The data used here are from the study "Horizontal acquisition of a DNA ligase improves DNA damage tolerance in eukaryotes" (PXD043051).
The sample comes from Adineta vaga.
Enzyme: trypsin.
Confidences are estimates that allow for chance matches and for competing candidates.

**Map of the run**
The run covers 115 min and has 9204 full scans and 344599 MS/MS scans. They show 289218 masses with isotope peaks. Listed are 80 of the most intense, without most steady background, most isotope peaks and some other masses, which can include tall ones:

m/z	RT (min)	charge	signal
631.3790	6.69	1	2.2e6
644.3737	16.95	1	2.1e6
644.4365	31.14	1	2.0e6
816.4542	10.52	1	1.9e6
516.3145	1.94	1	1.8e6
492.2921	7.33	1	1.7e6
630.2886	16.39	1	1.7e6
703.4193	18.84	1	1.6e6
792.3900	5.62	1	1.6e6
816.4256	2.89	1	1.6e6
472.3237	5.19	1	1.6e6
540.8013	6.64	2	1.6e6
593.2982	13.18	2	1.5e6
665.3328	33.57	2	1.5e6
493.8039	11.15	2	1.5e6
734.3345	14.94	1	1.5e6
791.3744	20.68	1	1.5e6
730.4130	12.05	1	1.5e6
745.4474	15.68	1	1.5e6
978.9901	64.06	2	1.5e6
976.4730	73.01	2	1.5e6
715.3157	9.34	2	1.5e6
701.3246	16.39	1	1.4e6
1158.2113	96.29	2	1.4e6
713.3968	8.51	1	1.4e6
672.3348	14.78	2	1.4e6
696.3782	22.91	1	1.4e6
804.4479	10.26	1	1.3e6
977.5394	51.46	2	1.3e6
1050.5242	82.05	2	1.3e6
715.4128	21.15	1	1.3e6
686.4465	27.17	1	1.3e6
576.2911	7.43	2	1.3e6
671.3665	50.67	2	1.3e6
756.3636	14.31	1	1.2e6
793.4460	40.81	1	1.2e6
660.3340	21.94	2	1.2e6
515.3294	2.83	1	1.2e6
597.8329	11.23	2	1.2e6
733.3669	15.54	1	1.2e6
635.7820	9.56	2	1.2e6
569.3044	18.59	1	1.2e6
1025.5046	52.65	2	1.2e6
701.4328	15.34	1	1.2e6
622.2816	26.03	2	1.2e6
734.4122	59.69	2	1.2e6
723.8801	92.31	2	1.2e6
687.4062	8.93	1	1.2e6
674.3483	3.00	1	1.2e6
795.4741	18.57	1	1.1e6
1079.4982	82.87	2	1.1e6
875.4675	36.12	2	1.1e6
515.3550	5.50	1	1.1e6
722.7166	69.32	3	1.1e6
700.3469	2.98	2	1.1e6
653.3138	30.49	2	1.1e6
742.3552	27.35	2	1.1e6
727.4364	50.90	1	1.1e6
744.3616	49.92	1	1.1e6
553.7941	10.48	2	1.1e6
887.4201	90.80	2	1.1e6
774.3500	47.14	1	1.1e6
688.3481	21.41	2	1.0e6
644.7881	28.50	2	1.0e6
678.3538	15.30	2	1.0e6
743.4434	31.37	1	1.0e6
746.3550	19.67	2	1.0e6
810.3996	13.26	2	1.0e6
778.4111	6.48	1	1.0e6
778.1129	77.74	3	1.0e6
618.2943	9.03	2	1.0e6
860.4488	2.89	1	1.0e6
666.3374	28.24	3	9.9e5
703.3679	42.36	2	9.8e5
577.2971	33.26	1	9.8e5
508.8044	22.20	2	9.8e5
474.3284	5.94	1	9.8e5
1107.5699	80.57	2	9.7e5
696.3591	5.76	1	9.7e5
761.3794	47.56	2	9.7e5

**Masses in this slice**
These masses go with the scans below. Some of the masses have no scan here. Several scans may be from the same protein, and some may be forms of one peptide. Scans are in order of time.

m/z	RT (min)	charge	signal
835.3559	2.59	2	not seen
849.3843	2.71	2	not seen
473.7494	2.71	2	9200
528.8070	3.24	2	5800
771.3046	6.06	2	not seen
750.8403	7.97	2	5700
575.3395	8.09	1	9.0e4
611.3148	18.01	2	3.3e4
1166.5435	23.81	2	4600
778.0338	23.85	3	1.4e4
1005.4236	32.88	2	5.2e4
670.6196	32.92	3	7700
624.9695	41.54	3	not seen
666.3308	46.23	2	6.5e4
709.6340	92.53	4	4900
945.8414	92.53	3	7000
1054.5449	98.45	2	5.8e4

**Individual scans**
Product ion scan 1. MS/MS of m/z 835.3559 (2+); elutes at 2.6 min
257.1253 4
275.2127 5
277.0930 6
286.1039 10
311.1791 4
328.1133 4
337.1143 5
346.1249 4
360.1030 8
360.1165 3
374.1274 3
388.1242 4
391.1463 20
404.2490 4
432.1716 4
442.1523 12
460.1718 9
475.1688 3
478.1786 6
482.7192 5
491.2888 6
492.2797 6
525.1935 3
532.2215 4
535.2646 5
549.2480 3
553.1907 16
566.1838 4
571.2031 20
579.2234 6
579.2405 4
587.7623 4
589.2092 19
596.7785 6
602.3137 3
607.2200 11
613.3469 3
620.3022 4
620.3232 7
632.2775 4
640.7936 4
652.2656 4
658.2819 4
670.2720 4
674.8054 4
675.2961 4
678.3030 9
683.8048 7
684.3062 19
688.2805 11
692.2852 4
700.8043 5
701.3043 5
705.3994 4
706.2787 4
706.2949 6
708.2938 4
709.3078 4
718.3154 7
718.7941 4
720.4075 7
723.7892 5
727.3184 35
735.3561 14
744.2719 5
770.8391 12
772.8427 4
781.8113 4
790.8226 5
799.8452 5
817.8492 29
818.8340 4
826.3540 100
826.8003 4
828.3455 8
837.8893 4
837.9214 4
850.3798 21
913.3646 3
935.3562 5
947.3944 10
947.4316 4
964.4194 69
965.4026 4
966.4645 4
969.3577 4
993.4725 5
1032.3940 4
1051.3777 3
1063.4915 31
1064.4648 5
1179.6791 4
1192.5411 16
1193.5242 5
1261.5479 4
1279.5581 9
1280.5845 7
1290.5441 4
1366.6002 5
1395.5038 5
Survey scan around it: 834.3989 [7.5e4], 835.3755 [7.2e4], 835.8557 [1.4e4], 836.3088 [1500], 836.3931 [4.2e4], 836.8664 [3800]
Likeliest peptide: ESSSSEVNDDESEKK 0.99
From: Calcium-transporting ATPase (B3G3X4, Adineta vaga)
What each peak is:
  275.2127 y2
  286.1039 b3-H2O
  328.1133 int ESE-H2O
  346.1249 int ESE
  360.1030 int DDE
  391.1463 b4
  404.2490 y3
  460.1718 b5-H2O
  478.1786 b5
  482.7192 y8²⁺
  491.2888 y4
  579.2234 a6
  587.7623 y10-H2O²⁺
  589.2092 b6-H2O
  596.7785 y10²⁺
  602.3137 y5-H2O
  607.2200 b6
  620.3232 y5
  674.8054 y12-H2O²⁺
  675.2961 y12-NH3²⁺
  683.8048 y12²⁺
  688.2805 b7-H2O
  706.2949 b7
  718.3154 y6-NH3
  718.7941 y13-NH3²⁺
  727.3184 y13²⁺
  735.3561 y6
  770.8391 y14²⁺
  826.3540 precursor-H2O²⁺
  850.3798 y7
  935.3562 b9
  947.3944 y8-NH3
  964.4194 y8
  1032.3940 b10-H2O
  1063.4915 y9
  1192.5411 y10
  1261.5479 y11-H2O
  1279.5581 y11
  1366.6002 y12
  1395.5038 b13

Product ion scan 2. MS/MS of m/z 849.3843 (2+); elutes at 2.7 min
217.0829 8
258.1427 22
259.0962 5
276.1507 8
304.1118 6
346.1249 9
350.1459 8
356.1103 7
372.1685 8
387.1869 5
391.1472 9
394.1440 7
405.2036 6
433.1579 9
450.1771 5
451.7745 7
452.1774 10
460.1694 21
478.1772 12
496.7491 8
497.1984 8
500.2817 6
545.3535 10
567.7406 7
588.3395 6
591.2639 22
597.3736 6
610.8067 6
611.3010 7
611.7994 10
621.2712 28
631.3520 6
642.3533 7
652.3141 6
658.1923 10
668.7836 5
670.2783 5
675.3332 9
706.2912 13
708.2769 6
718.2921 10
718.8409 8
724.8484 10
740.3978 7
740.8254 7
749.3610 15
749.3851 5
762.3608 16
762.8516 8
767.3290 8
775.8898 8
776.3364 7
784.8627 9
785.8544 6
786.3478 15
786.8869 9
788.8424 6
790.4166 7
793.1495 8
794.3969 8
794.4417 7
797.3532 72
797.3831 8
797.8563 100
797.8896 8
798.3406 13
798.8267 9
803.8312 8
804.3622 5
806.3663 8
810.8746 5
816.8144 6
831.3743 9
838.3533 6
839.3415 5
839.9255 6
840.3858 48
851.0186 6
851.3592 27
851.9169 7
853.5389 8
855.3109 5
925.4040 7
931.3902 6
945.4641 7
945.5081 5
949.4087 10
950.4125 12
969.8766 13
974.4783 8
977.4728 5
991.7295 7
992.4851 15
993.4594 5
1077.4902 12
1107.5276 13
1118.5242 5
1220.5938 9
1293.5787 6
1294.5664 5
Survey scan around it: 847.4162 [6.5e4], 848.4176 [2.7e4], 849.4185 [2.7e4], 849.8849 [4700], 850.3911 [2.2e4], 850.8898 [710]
Likeliest peptide: SSSSELDKDKSEEEK 0.99
From: Calcium-transporting ATPase (B3G3X4, Adineta vaga)
What each peak is:
  258.1427 y2-H2O
  276.1507 y2
  304.1118 int SSE
  346.1249 int SEE
  387.1869 y3-H2O
  391.1472 int SSSE
  405.2036 y3
  460.1694 b5-H2O
  478.1772 b5
  496.7491 y8²⁺
  591.2639 b6
  610.8067 y10²⁺
  621.2712 y5
  675.3332 y11²⁺
  706.2912 b7
  718.8409 y12²⁺
  749.3610 y6
  762.3608 y13²⁺
  767.3290 b14-H2O²⁺
  776.3364 b14²⁺
  797.3532 y14-NH3²⁺
  797.8563 y14-NH3²⁺ 13C
  840.3858 precursor-H2O²⁺
  931.3902 b9-H2O
  949.4087 b9
  974.4783 y8-H2O
  992.4851 y8
  1077.4902 b10
  1107.5276 y9
  1220.5938 y10
  1293.5787 b12

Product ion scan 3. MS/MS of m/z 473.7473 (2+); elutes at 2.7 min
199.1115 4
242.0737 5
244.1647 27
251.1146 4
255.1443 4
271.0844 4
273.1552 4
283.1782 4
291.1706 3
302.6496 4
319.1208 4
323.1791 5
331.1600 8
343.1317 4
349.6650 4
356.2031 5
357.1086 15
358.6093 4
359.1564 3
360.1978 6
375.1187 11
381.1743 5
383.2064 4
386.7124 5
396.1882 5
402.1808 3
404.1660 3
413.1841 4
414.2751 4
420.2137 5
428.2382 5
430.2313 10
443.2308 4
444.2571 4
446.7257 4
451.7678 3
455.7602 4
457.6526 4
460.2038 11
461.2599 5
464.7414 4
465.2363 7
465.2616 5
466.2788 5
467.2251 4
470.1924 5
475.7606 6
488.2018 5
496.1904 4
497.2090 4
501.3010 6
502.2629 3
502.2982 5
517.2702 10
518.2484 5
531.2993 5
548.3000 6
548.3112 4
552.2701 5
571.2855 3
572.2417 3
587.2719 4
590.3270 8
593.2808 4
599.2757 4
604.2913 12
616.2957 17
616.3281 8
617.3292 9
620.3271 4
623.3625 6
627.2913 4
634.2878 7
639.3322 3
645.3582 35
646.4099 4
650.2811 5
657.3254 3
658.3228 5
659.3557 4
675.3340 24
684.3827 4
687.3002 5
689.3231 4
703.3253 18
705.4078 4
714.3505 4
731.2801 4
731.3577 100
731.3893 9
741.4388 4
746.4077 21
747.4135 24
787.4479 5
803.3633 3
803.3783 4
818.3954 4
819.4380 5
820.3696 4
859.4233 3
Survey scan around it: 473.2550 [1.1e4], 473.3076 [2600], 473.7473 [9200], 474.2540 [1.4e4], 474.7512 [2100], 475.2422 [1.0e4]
Likeliest peptide: SKDDSGLPK 0.99
From: Calcium-transporting ATPase (B3G3X4, Adineta vaga)
What each peak is:
  244.1647 y2
  331.1600 b3
  359.1564 int KDD
  414.2751 y4
  430.2313 y8²⁺
  464.7414 precursor-H2O²⁺
  465.2363 precursor-NH3²⁺
  501.3010 y5
  616.3281 y6
  675.3340 a7
  703.3253 b7
  731.3577 y7

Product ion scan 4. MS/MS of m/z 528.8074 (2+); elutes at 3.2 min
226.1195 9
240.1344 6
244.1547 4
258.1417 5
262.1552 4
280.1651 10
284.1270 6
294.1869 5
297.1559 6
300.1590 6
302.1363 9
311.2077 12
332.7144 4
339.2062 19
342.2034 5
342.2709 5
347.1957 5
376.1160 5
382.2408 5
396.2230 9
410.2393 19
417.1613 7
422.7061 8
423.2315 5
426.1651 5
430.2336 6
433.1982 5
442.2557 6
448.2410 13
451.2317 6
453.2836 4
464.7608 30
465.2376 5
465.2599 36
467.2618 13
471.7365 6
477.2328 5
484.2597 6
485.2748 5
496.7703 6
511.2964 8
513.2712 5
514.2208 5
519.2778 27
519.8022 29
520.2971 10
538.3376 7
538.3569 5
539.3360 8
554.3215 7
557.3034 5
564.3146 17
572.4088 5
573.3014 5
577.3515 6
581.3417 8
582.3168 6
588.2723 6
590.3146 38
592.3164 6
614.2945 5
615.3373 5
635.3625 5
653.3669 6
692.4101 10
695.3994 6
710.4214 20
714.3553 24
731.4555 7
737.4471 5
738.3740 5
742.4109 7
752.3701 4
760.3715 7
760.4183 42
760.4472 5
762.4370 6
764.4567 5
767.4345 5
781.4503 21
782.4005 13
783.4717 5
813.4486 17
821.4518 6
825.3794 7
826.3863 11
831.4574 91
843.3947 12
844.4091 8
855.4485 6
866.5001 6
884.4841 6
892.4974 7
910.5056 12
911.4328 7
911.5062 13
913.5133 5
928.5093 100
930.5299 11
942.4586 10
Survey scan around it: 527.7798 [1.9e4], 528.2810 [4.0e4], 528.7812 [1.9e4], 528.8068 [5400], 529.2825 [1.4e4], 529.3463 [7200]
Likeliest peptide: KPAGLAATAEK 0.99
From: Calcium-transporting ATPase (B3G3X4, Adineta vaga)
What each peak is:
  226.1195 int PAG
  258.1417 y2-H2O
  280.1651 b3-NH3
  284.1270 int TAE-H2O
  302.1363 int TAE
  347.1957 y3
  410.2393 int PAGLA
  430.2336 y4-H2O
  448.2410 y4
  464.7608 y10²⁺
  519.2778 y5
  519.8022 precursor-H2O²⁺
  520.2971 precursor-NH3²⁺
  538.3376 b6
  590.3146 y6
  692.4101 b8-H2O
  710.4214 b8
  742.4109 y8-H2O
  760.4183 y8
  781.4503 b9
  813.4486 y9-H2O
  831.4574 y9
  892.4974 b10-H2O
  910.5056 b10
  911.5062 b10 13C
  928.5093 y10

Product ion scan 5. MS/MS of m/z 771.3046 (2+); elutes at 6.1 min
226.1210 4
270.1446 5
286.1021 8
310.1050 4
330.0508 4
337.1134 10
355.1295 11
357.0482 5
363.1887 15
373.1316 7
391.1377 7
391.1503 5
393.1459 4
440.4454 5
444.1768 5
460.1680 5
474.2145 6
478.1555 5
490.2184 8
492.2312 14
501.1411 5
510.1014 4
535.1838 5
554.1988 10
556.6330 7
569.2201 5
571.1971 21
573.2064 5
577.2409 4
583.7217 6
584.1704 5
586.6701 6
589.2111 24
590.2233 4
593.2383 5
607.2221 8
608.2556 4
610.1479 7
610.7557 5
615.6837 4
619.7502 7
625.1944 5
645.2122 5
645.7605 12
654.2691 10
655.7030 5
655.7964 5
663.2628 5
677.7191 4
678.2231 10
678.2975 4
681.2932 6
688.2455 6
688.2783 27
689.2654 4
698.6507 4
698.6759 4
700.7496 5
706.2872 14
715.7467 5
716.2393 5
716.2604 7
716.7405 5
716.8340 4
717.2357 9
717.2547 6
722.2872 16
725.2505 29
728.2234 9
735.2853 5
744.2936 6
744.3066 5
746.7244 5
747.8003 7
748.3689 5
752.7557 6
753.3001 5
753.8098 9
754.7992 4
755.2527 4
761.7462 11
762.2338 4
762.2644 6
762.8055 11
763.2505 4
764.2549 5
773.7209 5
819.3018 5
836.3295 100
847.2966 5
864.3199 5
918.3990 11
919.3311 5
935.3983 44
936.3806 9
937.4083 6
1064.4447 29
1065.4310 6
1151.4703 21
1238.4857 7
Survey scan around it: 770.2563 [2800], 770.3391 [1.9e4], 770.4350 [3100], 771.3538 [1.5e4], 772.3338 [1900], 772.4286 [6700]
Compared with scan 1, this peptide measures about 128.10 Da lighter. Shared peaks include that scan's b4, b6 and b7. Shifted by that mass: scan 1's y4 to 363.1887 (y3 here), y5 to 492.2312 (y4 here), y7 to 722.2872 (y6 here), y8 to 836.3295 (y7 here), y9 to 935.3983 (y8 here).
Likeliest peptide: ESSSSEVNDDESEK 0.99
From: Calcium-transporting ATPase (B3G3X4, Adineta vaga)
What each peak is:
  286.1021 b3-H2O
  363.1887 y3
  373.1316 b4-H2O
  391.1503 b4
  444.1768 int VNDD
  460.1680 b5-H2O
  474.2145 y4-H2O
  492.2312 y4
  589.2111 b6-H2O
  590.2233 y5-NH3
  607.2221 b6
  610.7557 y11-H2O²⁺
  619.7502 y11²⁺
  654.2691 y12-H2O²⁺
  663.2628 y12²⁺
  678.2975 a7
  688.2783 b7-H2O
  706.2872 b7
  722.2872 y6
  762.8055 precursor-NH3²⁺
  819.3018 y7-NH3
  836.3295 y7
  935.3983 y8
  1064.4447 y9
  1151.4703 y10

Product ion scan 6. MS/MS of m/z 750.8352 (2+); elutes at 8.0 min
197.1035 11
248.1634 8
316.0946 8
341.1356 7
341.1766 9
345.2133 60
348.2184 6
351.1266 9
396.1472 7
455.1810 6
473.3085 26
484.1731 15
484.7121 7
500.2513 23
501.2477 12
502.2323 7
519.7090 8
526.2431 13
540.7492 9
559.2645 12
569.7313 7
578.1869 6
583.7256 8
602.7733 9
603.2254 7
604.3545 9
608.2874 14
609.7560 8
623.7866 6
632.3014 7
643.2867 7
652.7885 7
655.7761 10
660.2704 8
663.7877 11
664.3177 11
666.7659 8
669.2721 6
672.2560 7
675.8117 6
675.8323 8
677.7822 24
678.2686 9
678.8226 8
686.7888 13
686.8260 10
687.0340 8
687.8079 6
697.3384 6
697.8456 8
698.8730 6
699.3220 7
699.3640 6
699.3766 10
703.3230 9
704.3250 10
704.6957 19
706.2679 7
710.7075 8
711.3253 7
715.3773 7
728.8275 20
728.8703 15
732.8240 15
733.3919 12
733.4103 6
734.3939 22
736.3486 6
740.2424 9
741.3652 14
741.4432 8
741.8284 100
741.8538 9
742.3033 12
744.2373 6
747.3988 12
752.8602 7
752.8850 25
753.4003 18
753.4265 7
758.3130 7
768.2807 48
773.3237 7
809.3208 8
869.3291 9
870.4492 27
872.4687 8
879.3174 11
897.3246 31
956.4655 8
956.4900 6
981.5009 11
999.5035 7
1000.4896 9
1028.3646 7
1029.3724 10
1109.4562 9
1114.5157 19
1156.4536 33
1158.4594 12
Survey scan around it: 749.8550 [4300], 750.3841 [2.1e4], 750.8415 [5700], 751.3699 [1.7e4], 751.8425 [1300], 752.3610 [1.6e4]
Likeliest peptide: [Gln->pyro-Glu]-QSSTDEHEMKPTK 0.99
From: Calcium-transporting ATPase (B3G3X4, Adineta vaga)
What each peak is:
  248.1634 y2
  345.2133 y3
  473.3085 y4
  484.1731 b5-H2O
  500.2513 y8²⁺
  526.2431 int HEMK
  569.7313 b10-H2O²⁺
  604.3545 y5
  608.2874 y10²⁺
  643.2867 y11-NH3²⁺
  669.2721 b12-NH3²⁺
  677.7822 b12²⁺
  715.3773 y6-H2O
  733.3919 y6
  741.8284 precursor-H2O²⁺
  768.2807 b7
  869.3291 a8
  870.4492 y7
  879.3174 b8-H2O
  897.3246 b8
  999.5035 y8
  1028.3646 b9
  1114.5157 y9
  1156.4536 b10

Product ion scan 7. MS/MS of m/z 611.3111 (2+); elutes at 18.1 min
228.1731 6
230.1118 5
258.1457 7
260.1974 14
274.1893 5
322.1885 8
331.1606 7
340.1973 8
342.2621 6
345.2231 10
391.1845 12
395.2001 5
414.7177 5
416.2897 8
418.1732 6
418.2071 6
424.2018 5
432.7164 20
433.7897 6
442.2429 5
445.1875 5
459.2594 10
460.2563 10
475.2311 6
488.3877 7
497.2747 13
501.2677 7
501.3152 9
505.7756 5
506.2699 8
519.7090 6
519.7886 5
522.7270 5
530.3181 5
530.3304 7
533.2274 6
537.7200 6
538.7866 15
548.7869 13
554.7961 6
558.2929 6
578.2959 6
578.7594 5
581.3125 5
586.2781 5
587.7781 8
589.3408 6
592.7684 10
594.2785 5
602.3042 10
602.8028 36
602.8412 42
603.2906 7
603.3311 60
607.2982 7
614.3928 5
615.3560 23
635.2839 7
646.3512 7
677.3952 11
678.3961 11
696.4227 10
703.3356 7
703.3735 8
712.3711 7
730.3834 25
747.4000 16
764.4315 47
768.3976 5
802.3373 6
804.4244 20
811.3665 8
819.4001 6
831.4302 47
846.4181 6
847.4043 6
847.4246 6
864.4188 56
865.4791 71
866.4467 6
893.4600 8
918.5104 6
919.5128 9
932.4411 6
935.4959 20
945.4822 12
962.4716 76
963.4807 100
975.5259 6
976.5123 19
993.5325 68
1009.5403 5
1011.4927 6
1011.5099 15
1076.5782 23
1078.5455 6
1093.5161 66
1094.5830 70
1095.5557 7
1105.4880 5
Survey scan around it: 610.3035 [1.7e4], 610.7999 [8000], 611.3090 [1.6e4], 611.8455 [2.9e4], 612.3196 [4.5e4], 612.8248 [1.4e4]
Likeliest peptide: KMMTDNNLVR 0.98
From: Calcium-transporting ATPase (B3G3X4, Adineta vaga)
What each peak is:
  274.1893 y2
  391.1845 b3
  418.1732 b7²⁺
  501.3152 y4
  602.3042 precursor-H2O²⁺
  602.8028 precursor-NH3²⁺
  615.3560 y5
  712.3711 y6-H2O
  730.3834 y6
  831.4302 y7
  962.4716 y8
  1093.5161 y9

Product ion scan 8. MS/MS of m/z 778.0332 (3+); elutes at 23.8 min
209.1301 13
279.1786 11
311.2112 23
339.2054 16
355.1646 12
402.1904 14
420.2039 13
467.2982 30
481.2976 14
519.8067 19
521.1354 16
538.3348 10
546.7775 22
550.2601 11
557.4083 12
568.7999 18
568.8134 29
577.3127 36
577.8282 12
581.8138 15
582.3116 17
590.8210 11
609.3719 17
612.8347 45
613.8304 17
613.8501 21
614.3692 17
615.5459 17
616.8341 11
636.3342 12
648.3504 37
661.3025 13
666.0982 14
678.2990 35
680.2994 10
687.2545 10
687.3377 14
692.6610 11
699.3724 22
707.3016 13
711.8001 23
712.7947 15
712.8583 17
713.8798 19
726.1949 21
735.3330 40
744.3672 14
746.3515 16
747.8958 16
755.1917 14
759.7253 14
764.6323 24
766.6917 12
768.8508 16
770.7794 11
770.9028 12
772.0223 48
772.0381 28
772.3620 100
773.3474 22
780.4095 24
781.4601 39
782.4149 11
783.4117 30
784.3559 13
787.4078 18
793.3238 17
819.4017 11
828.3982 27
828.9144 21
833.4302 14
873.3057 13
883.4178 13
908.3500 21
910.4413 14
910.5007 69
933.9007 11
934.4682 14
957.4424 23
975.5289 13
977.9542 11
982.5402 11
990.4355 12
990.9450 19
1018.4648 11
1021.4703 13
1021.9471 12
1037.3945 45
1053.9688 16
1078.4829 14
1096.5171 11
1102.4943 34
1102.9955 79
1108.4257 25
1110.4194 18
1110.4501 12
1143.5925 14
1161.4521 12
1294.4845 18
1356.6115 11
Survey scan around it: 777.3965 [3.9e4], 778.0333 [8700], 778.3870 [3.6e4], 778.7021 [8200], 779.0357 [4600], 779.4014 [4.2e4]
Relative to scan 4, this peptide measures about 1275.48 Da heavier. Recurring here: scan 4's b6, b9 and b10. Shifted by that mass, divided by the ion's charge: scan 4's y10²⁺ to 1102.4943 (y22²⁺ here).
Likeliest peptide: KPAGLAATAEKDAAEDDEEEGSK 0.99
From: Calcium-transporting ATPase (B3G3X4, Adineta vaga)
What each peak is:
  209.1301 b2-NH3
  279.1786 b3-H2O
  339.2054 int PAGL
  420.2039 y4
  467.2982 b5
  519.8067 b11²⁺
  538.3348 b6
  568.7999 b12-NH3²⁺
  577.3127 b12²⁺
  609.3719 b7
  612.8347 b13²⁺
  648.3504 b14²⁺
  678.2990 y6
  711.8001 y13²⁺
  735.3330 y22³⁺
  772.0223 precursor-H2O³⁺
  772.3620 precursor-NH3³⁺
  781.4601 b9
  793.3238 y7
  819.4017 b17-NH3²⁺
  883.4178 b18-H2O²⁺
  908.3500 y8
  910.5007 b10
  1018.4648 y20²⁺
  1021.4703 b20²⁺
  1037.3945 y9
  1053.9688 y21²⁺
  1102.4943 y22²⁺
  1102.9955 y22²⁺ 13C
  1108.4257 y10
  1161.4521 y11-H2O
  1294.4845 y12

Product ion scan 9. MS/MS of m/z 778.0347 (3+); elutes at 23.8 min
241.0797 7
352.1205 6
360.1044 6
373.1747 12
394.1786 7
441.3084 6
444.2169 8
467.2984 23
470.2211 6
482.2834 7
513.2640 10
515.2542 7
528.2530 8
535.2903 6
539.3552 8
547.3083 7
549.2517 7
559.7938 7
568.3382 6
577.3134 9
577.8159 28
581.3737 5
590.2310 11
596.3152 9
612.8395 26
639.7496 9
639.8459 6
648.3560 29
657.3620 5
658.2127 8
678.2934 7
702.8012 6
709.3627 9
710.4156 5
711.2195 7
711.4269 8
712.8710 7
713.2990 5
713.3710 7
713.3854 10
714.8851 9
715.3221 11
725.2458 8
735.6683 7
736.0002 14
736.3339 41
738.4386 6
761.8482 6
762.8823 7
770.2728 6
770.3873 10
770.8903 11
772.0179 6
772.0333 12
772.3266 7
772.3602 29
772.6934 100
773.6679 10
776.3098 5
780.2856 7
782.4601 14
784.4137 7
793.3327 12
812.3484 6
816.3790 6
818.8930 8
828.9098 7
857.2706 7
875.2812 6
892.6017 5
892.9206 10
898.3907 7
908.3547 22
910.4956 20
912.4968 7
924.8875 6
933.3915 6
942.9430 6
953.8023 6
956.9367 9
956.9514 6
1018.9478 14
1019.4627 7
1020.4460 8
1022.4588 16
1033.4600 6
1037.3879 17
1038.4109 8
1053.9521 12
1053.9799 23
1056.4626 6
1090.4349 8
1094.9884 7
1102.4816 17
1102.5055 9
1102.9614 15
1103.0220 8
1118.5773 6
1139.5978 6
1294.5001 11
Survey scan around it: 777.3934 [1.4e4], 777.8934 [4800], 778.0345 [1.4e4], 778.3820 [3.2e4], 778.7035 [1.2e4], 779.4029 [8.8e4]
Same precursor as scan 8 and at about the same time. The peaks in common include scan 8's b14²⁺, y6, y7, y8, y9, y12, y21²⁺ and y22²⁺.
Likeliest peptide: KPAGLAATAEKDAAEDDEEEGSK 0.99
From: Calcium-transporting ATPase (B3G3X4, Adineta vaga)
What each peak is:
  360.1044 int EDD
  373.1747 int EKD
  467.2984 b5
  549.2517 y5
  577.3134 b12²⁺
  590.2310 y11²⁺
  612.8395 b13²⁺
  639.8459 b14-NH3²⁺
  648.3560 b14²⁺
  678.2934 y6
  702.8012 y13-H2O²⁺
  710.4156 b8
  712.8710 b15²⁺
  713.3710 b15²⁺ 13C
  770.3873 b16²⁺
  770.8903 b16²⁺ 13C
  772.0333 precursor-H2O³⁺
  772.3602 precursor-NH3³⁺
  776.3098 y14²⁺
  793.3327 y7
  818.8930 b17-H2O²⁺
  908.3547 y8
  910.4956 b10
  924.8875 y18-NH3²⁺
  933.3915 y18²⁺
  956.9367 b19²⁺
  1037.3879 y9
  1053.9799 y21²⁺
  1090.4349 y10-H2O
  1102.5055 y22²⁺
  1294.5001 y12

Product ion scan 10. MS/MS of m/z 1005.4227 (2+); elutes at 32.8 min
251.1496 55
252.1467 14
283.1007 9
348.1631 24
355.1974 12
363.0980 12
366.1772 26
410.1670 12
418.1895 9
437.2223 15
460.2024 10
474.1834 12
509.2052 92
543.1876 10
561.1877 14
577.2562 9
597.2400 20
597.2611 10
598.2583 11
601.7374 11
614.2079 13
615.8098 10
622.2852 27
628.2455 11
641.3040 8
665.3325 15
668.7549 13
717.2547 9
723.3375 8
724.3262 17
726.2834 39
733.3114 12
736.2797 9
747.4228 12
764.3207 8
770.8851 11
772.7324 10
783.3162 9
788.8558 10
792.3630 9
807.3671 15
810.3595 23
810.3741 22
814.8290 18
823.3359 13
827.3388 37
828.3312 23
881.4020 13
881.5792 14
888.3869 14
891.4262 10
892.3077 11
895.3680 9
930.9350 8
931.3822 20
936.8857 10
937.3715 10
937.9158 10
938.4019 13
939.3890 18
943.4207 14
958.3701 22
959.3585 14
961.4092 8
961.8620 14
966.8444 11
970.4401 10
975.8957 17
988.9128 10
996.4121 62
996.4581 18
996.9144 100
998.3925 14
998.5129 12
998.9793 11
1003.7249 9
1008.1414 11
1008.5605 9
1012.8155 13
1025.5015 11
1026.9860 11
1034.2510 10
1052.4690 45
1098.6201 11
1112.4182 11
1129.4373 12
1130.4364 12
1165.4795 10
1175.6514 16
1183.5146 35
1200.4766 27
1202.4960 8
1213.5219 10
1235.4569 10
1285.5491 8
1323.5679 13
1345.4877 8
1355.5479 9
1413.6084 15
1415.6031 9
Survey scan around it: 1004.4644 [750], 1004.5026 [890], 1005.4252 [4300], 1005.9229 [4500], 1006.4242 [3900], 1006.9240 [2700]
Likeliest peptide: HLDAC[Carbamidomethyl]ETMGNASTIC[Carbamidomethyl]SDK 0.99
From: Calcium-transporting ATPase (B3G3X4, Adineta vaga)
What each peak is:
  251.1496 b2
  348.1631 b3-H2O
  363.0980 int C[Carbamidomethyl]SD
  366.1772 b3
  437.2223 b4
  509.2052 y4
  597.2400 b5
  622.2852 y5
  723.3375 y6
  726.2834 b6
  792.3630 y7-H2O
  810.3595 y7
  827.3388 b7
  881.4020 y8
  936.8857 y17²⁺
  958.3701 b8
  996.4121 precursor-H2O²⁺
  996.9144 precursor-NH3²⁺
  1052.4690 y10
  1112.4182 b10-NH3
  1129.4373 b10
  1130.4364 b10 13C
  1165.4795 y11-H2O
  1183.5146 y11
  1200.4766 b11
  1413.6084 y13

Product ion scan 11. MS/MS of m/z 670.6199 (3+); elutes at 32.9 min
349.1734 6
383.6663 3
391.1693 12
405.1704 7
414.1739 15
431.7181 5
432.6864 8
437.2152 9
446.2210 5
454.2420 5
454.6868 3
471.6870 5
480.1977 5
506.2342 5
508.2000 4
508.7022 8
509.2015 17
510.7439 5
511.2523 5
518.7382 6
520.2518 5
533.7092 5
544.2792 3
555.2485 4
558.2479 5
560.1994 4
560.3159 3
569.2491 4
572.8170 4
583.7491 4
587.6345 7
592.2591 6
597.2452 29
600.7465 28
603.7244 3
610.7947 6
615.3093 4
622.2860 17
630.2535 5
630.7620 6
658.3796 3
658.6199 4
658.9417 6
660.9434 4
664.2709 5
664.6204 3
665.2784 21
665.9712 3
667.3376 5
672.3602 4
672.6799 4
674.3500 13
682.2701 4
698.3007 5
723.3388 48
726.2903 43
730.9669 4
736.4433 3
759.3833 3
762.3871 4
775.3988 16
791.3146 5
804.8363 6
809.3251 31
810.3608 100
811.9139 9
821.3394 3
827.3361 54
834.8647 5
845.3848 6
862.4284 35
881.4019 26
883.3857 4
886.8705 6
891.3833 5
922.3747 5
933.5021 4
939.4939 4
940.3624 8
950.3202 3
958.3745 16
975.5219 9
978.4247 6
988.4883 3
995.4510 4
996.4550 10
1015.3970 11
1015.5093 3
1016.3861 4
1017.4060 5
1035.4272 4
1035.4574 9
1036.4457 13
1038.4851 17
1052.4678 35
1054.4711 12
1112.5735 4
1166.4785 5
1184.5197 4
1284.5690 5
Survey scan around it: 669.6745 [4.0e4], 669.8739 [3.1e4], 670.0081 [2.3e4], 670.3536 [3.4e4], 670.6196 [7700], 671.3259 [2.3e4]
The same neutral mass as scan 10, in a different charge state and at about the same time. Shared peaks include that scan's b7, b8, y4, y5, y6, y7, y8 and y10.
Likeliest peptide: HLDAC[Carbamidomethyl]ETMGNASTIC[Carbamidomethyl]SDK 0.99
From: Calcium-transporting ATPase (B3G3X4, Adineta vaga)
What each peak is:
  349.1734 y3
  405.1704 b7-H2O²⁺
  414.1739 b7²⁺
  432.6864 y8-NH3²⁺
  437.2152 b4
  508.2000 b9²⁺
  509.2015 y4
  569.2491 a5
  583.7491 y11-NH3²⁺
  592.2591 y11²⁺
  597.2452 b5
  600.7465 b11²⁺
  622.2860 y5
  664.6204 precursor-H2O³⁺
  698.3007 y13-H2O²⁺
  723.3388 y6
  726.2903 b6
  809.3251 b7-H2O
  810.3608 y7
  827.3361 b7
  881.4019 y8
  940.3624 b8-H2O
  958.3745 b8
  978.4247 y9-NH3
  995.4510 y9
  1015.3970 b9
  1035.4272 y10-NH3
  1052.4678 y10
  1166.4785 y11-NH3
  1284.5690 y12

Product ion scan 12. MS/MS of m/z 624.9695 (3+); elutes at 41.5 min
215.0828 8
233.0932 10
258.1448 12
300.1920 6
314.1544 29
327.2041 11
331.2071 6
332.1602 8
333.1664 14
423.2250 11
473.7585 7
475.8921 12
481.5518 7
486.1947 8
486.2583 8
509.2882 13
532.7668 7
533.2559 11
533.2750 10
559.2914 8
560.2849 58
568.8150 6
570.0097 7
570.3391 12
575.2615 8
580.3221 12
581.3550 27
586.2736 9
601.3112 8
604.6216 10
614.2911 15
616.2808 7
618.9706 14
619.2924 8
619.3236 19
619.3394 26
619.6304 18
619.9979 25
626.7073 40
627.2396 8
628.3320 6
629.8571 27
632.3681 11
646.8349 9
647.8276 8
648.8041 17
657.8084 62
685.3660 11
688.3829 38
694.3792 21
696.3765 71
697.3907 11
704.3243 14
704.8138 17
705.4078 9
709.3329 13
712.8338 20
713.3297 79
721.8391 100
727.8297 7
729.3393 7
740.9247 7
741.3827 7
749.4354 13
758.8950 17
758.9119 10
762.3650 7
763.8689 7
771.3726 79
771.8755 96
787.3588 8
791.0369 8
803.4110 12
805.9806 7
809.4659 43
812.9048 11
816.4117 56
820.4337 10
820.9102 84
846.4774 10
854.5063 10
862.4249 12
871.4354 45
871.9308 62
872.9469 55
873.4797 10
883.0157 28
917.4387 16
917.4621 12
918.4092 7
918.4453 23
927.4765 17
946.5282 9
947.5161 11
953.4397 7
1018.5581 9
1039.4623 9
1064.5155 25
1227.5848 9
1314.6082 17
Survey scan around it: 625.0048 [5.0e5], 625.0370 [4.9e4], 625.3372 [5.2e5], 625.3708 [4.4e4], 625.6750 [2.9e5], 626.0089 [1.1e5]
Likeliest peptide: MTVVQSYFNDKHFEK 0.99
From: Calcium-transporting ATPase (B3G3X4, Adineta vaga)
What each peak is:
  215.0828 b2-H2O
  233.0932 b2
  258.1448 y2-H2O
  300.1920 int TVV
  314.1544 b3-H2O
  327.2041 int VVQ
  332.1602 b3
  423.2250 y3
  532.7668 y8²⁺
  559.2914 b5
  560.2849 y4
  614.2911 y9²⁺
  618.9706 precursor-H2O³⁺
  619.2924 precursor-NH3³⁺
  648.8041 b11-NH3²⁺
  657.8084 y10²⁺
  688.3829 y5
  712.8338 y11-H2O²⁺
  713.3297 y11-NH3²⁺
  721.8391 y11²⁺
  762.3650 y12-H2O²⁺
  771.3726 y12²⁺
  771.8755 y12²⁺ 13C
  803.4110 y6
  820.9102 y13²⁺
  862.4249 y14-H2O²⁺
  871.4354 y14²⁺
  871.9308 y14²⁺ 13C
  917.4387 y7
  1064.5155 y8
  1227.5848 y9
  1314.6082 y10
Likely also present: KLDEEVAAAHLDHLGVR (3+, m/z 625.00): y3 331.2071, b4 486.2583, y5 581.3550, y6 696.3765, y7 809.4659, b9 927.4765, y8 946.5282

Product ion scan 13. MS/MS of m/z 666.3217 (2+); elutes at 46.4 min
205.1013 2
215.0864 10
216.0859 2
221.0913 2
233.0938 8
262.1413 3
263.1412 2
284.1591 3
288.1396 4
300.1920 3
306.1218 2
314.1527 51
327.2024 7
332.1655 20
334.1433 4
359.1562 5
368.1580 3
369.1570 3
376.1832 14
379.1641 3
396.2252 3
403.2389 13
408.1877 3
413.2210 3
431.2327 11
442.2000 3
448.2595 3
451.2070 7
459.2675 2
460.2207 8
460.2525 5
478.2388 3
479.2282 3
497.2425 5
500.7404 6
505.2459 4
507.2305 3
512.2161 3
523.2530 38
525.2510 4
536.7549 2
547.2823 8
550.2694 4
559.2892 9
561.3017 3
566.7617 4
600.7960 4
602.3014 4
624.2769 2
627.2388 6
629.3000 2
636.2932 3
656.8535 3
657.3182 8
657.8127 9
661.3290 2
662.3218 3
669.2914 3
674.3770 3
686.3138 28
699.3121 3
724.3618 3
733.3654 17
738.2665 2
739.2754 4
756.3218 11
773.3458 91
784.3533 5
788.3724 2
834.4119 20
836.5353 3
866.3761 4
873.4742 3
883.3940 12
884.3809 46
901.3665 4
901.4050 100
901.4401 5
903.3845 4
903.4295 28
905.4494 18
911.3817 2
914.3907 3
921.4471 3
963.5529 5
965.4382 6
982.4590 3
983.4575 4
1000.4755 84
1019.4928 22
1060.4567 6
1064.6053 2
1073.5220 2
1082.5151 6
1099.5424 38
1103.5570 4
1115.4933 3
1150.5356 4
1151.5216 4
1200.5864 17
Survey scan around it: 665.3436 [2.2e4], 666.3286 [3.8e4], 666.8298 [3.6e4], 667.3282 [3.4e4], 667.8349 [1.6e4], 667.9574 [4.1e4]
Against scan 12, the neutral mass is about 541.26 Da lighter. Shared peaks include scan 12's b2, b3 and b5. Shifted by that mass, divided by the ion's charge: that scan's y7 to 376.1832 (y3 here), y8 to 523.2530 (y4 here), y9 to 686.3138 (y5 here), y10 to 773.3458 (y6 here), y11²⁺ to 451.2070 (y7²⁺ here).
Likeliest peptide: MTVVQSYFNDK 0.99
From: Calcium-transporting ATPase (B3G3X4, Adineta vaga)
What each peak is:
  205.1013 a2
  215.0864 b2-H2O
  233.0938 b2
  262.1413 y2
  300.1920 int TVV
  314.1527 b3-H2O
  327.2024 int VVQ
  332.1655 b3
  359.1562 y3-NH3
  376.1832 y3
  379.1641 int QSY
  403.2389 a4
  413.2210 b4-H2O
  431.2327 b4
  442.2000 y7-H2O²⁺
  451.2070 y7²⁺
  500.7404 y8²⁺
  505.2459 y4-H2O
  512.2161 int SYFN
  523.2530 y4
  550.2694 y9²⁺
  559.2892 b5
  600.7960 y10²⁺
  629.3000 b6-NH3
  657.3182 precursor-H2O²⁺
  657.8127 precursor-NH3²⁺
  669.2914 y5-NH3
  686.3138 y5
  756.3218 y6-NH3
  773.3458 y6
  883.3940 y7-H2O
  884.3809 y7-NH3
  901.4050 y7
  982.4590 y8-H2O
  983.4575 y8-NH3
  1000.4755 y8
  1082.5151 y9-NH3
  1099.5424 y9
  1200.5864 y10

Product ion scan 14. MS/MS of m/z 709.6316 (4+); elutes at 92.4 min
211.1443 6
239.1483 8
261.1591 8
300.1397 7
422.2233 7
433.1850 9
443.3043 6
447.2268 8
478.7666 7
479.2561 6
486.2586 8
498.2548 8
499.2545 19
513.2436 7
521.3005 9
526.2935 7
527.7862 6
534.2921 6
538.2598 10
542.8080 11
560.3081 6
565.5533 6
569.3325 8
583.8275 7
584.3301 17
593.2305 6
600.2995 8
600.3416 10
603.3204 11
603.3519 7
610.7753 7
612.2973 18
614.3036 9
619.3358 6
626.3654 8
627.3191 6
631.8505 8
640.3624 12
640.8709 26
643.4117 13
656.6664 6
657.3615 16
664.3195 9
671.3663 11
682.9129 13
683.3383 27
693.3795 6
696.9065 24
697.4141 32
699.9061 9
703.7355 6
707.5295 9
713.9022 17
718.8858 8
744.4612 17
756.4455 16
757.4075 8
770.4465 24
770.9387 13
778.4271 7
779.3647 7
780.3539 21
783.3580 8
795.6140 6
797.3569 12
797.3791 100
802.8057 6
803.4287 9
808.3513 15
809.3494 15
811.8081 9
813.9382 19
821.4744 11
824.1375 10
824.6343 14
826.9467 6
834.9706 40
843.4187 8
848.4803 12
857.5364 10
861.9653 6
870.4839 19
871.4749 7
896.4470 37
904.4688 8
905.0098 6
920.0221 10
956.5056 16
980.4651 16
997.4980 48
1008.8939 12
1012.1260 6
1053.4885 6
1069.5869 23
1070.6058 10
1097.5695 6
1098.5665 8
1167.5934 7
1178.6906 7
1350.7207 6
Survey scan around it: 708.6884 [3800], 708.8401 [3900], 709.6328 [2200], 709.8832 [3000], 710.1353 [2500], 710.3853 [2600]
Likeliest peptide: KDEINKDLLPLLFEAVTVNANYTSK 0.99
From: Calcium-transporting ATPase (B3G3X4, Adineta vaga)
What each peak is:
  211.1443 int LP
  261.1591 int LF
  447.2268 int FEAV
  486.2586 b4
  498.2548 y4
  499.2545 y9²⁺
  526.2935 b9-H2O²⁺
  583.8275 b10²⁺
  600.2995 b5
  600.3416 int PLLFE
  612.2973 y5
  631.8505 b11-NH3²⁺
  640.3624 b11²⁺
  683.3383 y6
  696.9065 b12²⁺
  697.4141 b12²⁺ 13C
  770.4465 b13²⁺
  779.3647 y7-H2O
  780.3539 y7-NH3
  797.3791 y7
  826.9467 y15-NH3²⁺
  834.9706 b14²⁺
  843.4187 b7
  861.9653 b15-NH3²⁺
  870.4839 b15²⁺
  896.4470 y8
  920.0221 b16²⁺
  956.5056 b8
  980.4651 y9-NH3
  997.4980 y9
  1069.5869 b9
  1167.5934 y11

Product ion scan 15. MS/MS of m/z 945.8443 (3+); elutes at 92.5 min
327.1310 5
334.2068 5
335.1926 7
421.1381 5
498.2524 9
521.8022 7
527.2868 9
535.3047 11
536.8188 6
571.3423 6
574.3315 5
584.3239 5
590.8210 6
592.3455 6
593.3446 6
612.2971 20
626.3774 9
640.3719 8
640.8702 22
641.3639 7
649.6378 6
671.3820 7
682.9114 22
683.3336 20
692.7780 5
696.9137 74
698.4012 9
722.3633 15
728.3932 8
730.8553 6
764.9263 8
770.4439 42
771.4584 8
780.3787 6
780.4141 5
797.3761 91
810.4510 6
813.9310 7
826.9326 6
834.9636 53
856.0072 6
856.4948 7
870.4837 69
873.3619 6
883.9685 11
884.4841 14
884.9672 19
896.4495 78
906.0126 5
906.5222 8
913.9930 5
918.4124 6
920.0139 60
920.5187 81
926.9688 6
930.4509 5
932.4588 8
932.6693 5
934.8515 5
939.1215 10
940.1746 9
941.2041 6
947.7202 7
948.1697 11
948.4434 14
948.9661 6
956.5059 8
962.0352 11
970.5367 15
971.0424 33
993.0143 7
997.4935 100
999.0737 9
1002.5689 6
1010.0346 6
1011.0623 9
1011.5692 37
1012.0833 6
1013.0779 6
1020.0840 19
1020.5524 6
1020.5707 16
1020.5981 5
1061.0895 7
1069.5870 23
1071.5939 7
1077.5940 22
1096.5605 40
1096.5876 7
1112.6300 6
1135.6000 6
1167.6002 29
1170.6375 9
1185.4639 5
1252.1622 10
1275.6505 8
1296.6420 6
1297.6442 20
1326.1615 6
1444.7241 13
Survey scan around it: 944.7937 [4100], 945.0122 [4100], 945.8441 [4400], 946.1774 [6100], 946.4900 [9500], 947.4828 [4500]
The same neutral mass as scan 14, in a different charge state and at about the same time. Shared peaks include that scan's b16²⁺, y4, y5, y6, y7, y8, y9 and y11.
Likeliest peptide: KDEINKDLLPLLFEAVTVNANYTSK 0.99
From: Calcium-transporting ATPase (B3G3X4, Adineta vaga)
What each peak is:
  335.1926 y3
  498.2524 y4
  535.3047 b9²⁺
  612.2971 y5
  640.3719 b11²⁺
  683.3336 y6
  696.9137 b12²⁺
  722.3633 y13²⁺
  728.3932 b6
  770.4439 b13²⁺
  797.3761 y7
  826.9326 y15-NH3²⁺
  834.9636 b14²⁺
  870.4837 b15²⁺
  883.9685 y16²⁺
  896.4495 y8
  920.0139 b16²⁺
  920.5187 b16²⁺ 13C
  940.1746 precursor-NH3³⁺
  956.5059 b8
  962.0352 b17-NH3²⁺
  970.5367 b17²⁺
  971.0424 b17²⁺ 13C
  997.4935 y9
  1011.0623 b18-H2O²⁺
  1011.5692 b18-NH3²⁺
  1020.0840 b18²⁺
  1069.5870 b9
  1096.5605 y10
  1112.6300 b20²⁺
  1167.6002 y11
  1296.6420 y12

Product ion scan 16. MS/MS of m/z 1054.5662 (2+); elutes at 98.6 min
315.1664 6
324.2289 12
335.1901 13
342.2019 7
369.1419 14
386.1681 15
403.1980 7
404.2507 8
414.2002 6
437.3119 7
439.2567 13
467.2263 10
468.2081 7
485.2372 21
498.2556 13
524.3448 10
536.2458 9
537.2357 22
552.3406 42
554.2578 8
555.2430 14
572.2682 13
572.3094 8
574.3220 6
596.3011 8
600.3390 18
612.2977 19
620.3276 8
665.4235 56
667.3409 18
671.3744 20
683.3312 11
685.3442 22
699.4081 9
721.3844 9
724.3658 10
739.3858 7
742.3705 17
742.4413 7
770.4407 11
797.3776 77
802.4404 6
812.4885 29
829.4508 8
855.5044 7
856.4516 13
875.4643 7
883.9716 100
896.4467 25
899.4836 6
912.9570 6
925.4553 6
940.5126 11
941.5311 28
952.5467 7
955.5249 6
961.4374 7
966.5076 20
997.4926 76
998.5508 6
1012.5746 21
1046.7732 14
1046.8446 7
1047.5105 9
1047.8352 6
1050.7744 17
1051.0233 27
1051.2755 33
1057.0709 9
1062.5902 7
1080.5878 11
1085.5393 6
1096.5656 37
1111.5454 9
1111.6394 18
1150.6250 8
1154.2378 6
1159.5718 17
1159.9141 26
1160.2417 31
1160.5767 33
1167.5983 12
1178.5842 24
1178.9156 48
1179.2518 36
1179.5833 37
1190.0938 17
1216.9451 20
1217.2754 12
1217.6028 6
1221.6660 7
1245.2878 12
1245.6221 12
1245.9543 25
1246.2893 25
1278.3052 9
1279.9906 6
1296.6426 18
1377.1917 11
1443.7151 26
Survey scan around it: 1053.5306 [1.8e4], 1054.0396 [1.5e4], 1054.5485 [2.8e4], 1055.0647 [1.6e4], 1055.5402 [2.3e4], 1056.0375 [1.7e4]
Compared with scan 14, this peptide measures about 727.38 Da lighter. The peaks in common include that scan's y4, y5, y6, y7, y8, y9 and y11. Moved by the same mass: scan 14's b9 to 342.2019 (b3 here).
Likeliest peptide: DLLPLLFEAVTVNANYTSK 0.99
From: Calcium-transporting ATPase (B3G3X4, Adineta vaga)
What each peak is:
  315.1664 int TVN
  324.2289 int LLP
  335.1901 y3
  342.2019 b3
  437.3119 int LLPL
  439.2567 b4
  498.2556 y4
  524.3448 a5
  552.3406 b5
  600.3390 int PLLFE
  612.2977 y5
  665.4235 b6
  671.3744 int PLLFEA
  683.3312 y6
  797.3776 y7
  812.4885 b7
  875.4643 y16-NH3²⁺
  883.9716 y16²⁺
  896.4467 y8
  940.5126 y17²⁺
  941.5311 b8
  997.4926 y9
  1012.5746 b9
  1096.5656 y10
  1111.6394 b10
  1167.5983 y11
  1296.6426 y12
  1443.7151 y13
Likely also present: QEQVSLGPQIAEGELNFGVAHIYASFNDTFVHVTDLSGK (4+, m/z 1055.28): b3 386.1681, y4 404.2507, b4 485.2372, b5 572.2682, y6 620.3276, b7 742.3705, y8 856.4516, y9 955.5249

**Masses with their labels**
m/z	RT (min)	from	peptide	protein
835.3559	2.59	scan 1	ESSSSEVNDDESEKK	Calcium-transporting ATPase (B3G3X4)
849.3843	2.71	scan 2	SSSSELDKDKSEEEK	Calcium-transporting ATPase (B3G3X4)
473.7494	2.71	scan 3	SKDDSGLPK	Calcium-transporting ATPase (B3G3X4)
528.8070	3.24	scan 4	KPAGLAATAEK	Calcium-transporting ATPase (B3G3X4)
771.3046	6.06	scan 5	ESSSSEVNDDESEK	Calcium-transporting ATPase (B3G3X4)
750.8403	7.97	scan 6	[Gln->pyro-Glu]-QSSTDEHEMKPTK	Calcium-transporting ATPase (B3G3X4)
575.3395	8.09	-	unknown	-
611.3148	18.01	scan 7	KMMTDNNLVR	Calcium-transporting ATPase (B3G3X4)
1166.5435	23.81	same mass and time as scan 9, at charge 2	KPAGLAATAEKDAAEDDEEEGSK	Calcium-transporting ATPase (B3G3X4)
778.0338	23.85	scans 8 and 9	KPAGLAATAEKDAAEDDEEEGSK	Calcium-transporting ATPase (B3G3X4)
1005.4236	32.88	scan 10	HLDAC[Carbamidomethyl]ETMGNASTIC[Carbamidomethyl]SDK	Calcium-transporting ATPase (B3G3X4)
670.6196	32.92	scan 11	HLDAC[Carbamidomethyl]ETMGNASTIC[Carbamidomethyl]SDK	Calcium-transporting ATPase (B3G3X4)
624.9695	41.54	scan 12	MTVVQSYFNDKHFEK	Calcium-transporting ATPase (B3G3X4)
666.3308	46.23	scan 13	MTVVQSYFNDK	Calcium-transporting ATPase (B3G3X4)
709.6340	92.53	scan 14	KDEINKDLLPLLFEAVTVNANYTSK	Calcium-transporting ATPase (B3G3X4)
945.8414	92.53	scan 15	KDEINKDLLPLLFEAVTVNANYTSK	Calcium-transporting ATPase (B3G3X4)
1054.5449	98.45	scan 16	DLLPLLFEAVTVNANYTSK	Calcium-transporting ATPase (B3G3X4)

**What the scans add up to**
- Scans 1, 2, 3, 4, 5, 6, 7, 8, 9, 10, 11, 12, 13, 14, 15 and 16: 13 peptides of Calcium-transporting ATPase (B3G3X4, Adineta vaga). These scans cover residues 358-370, 477-491, 495-509, 571-593, 684-711, 720-734, 738-762 and 766-774 of its 1438 residues.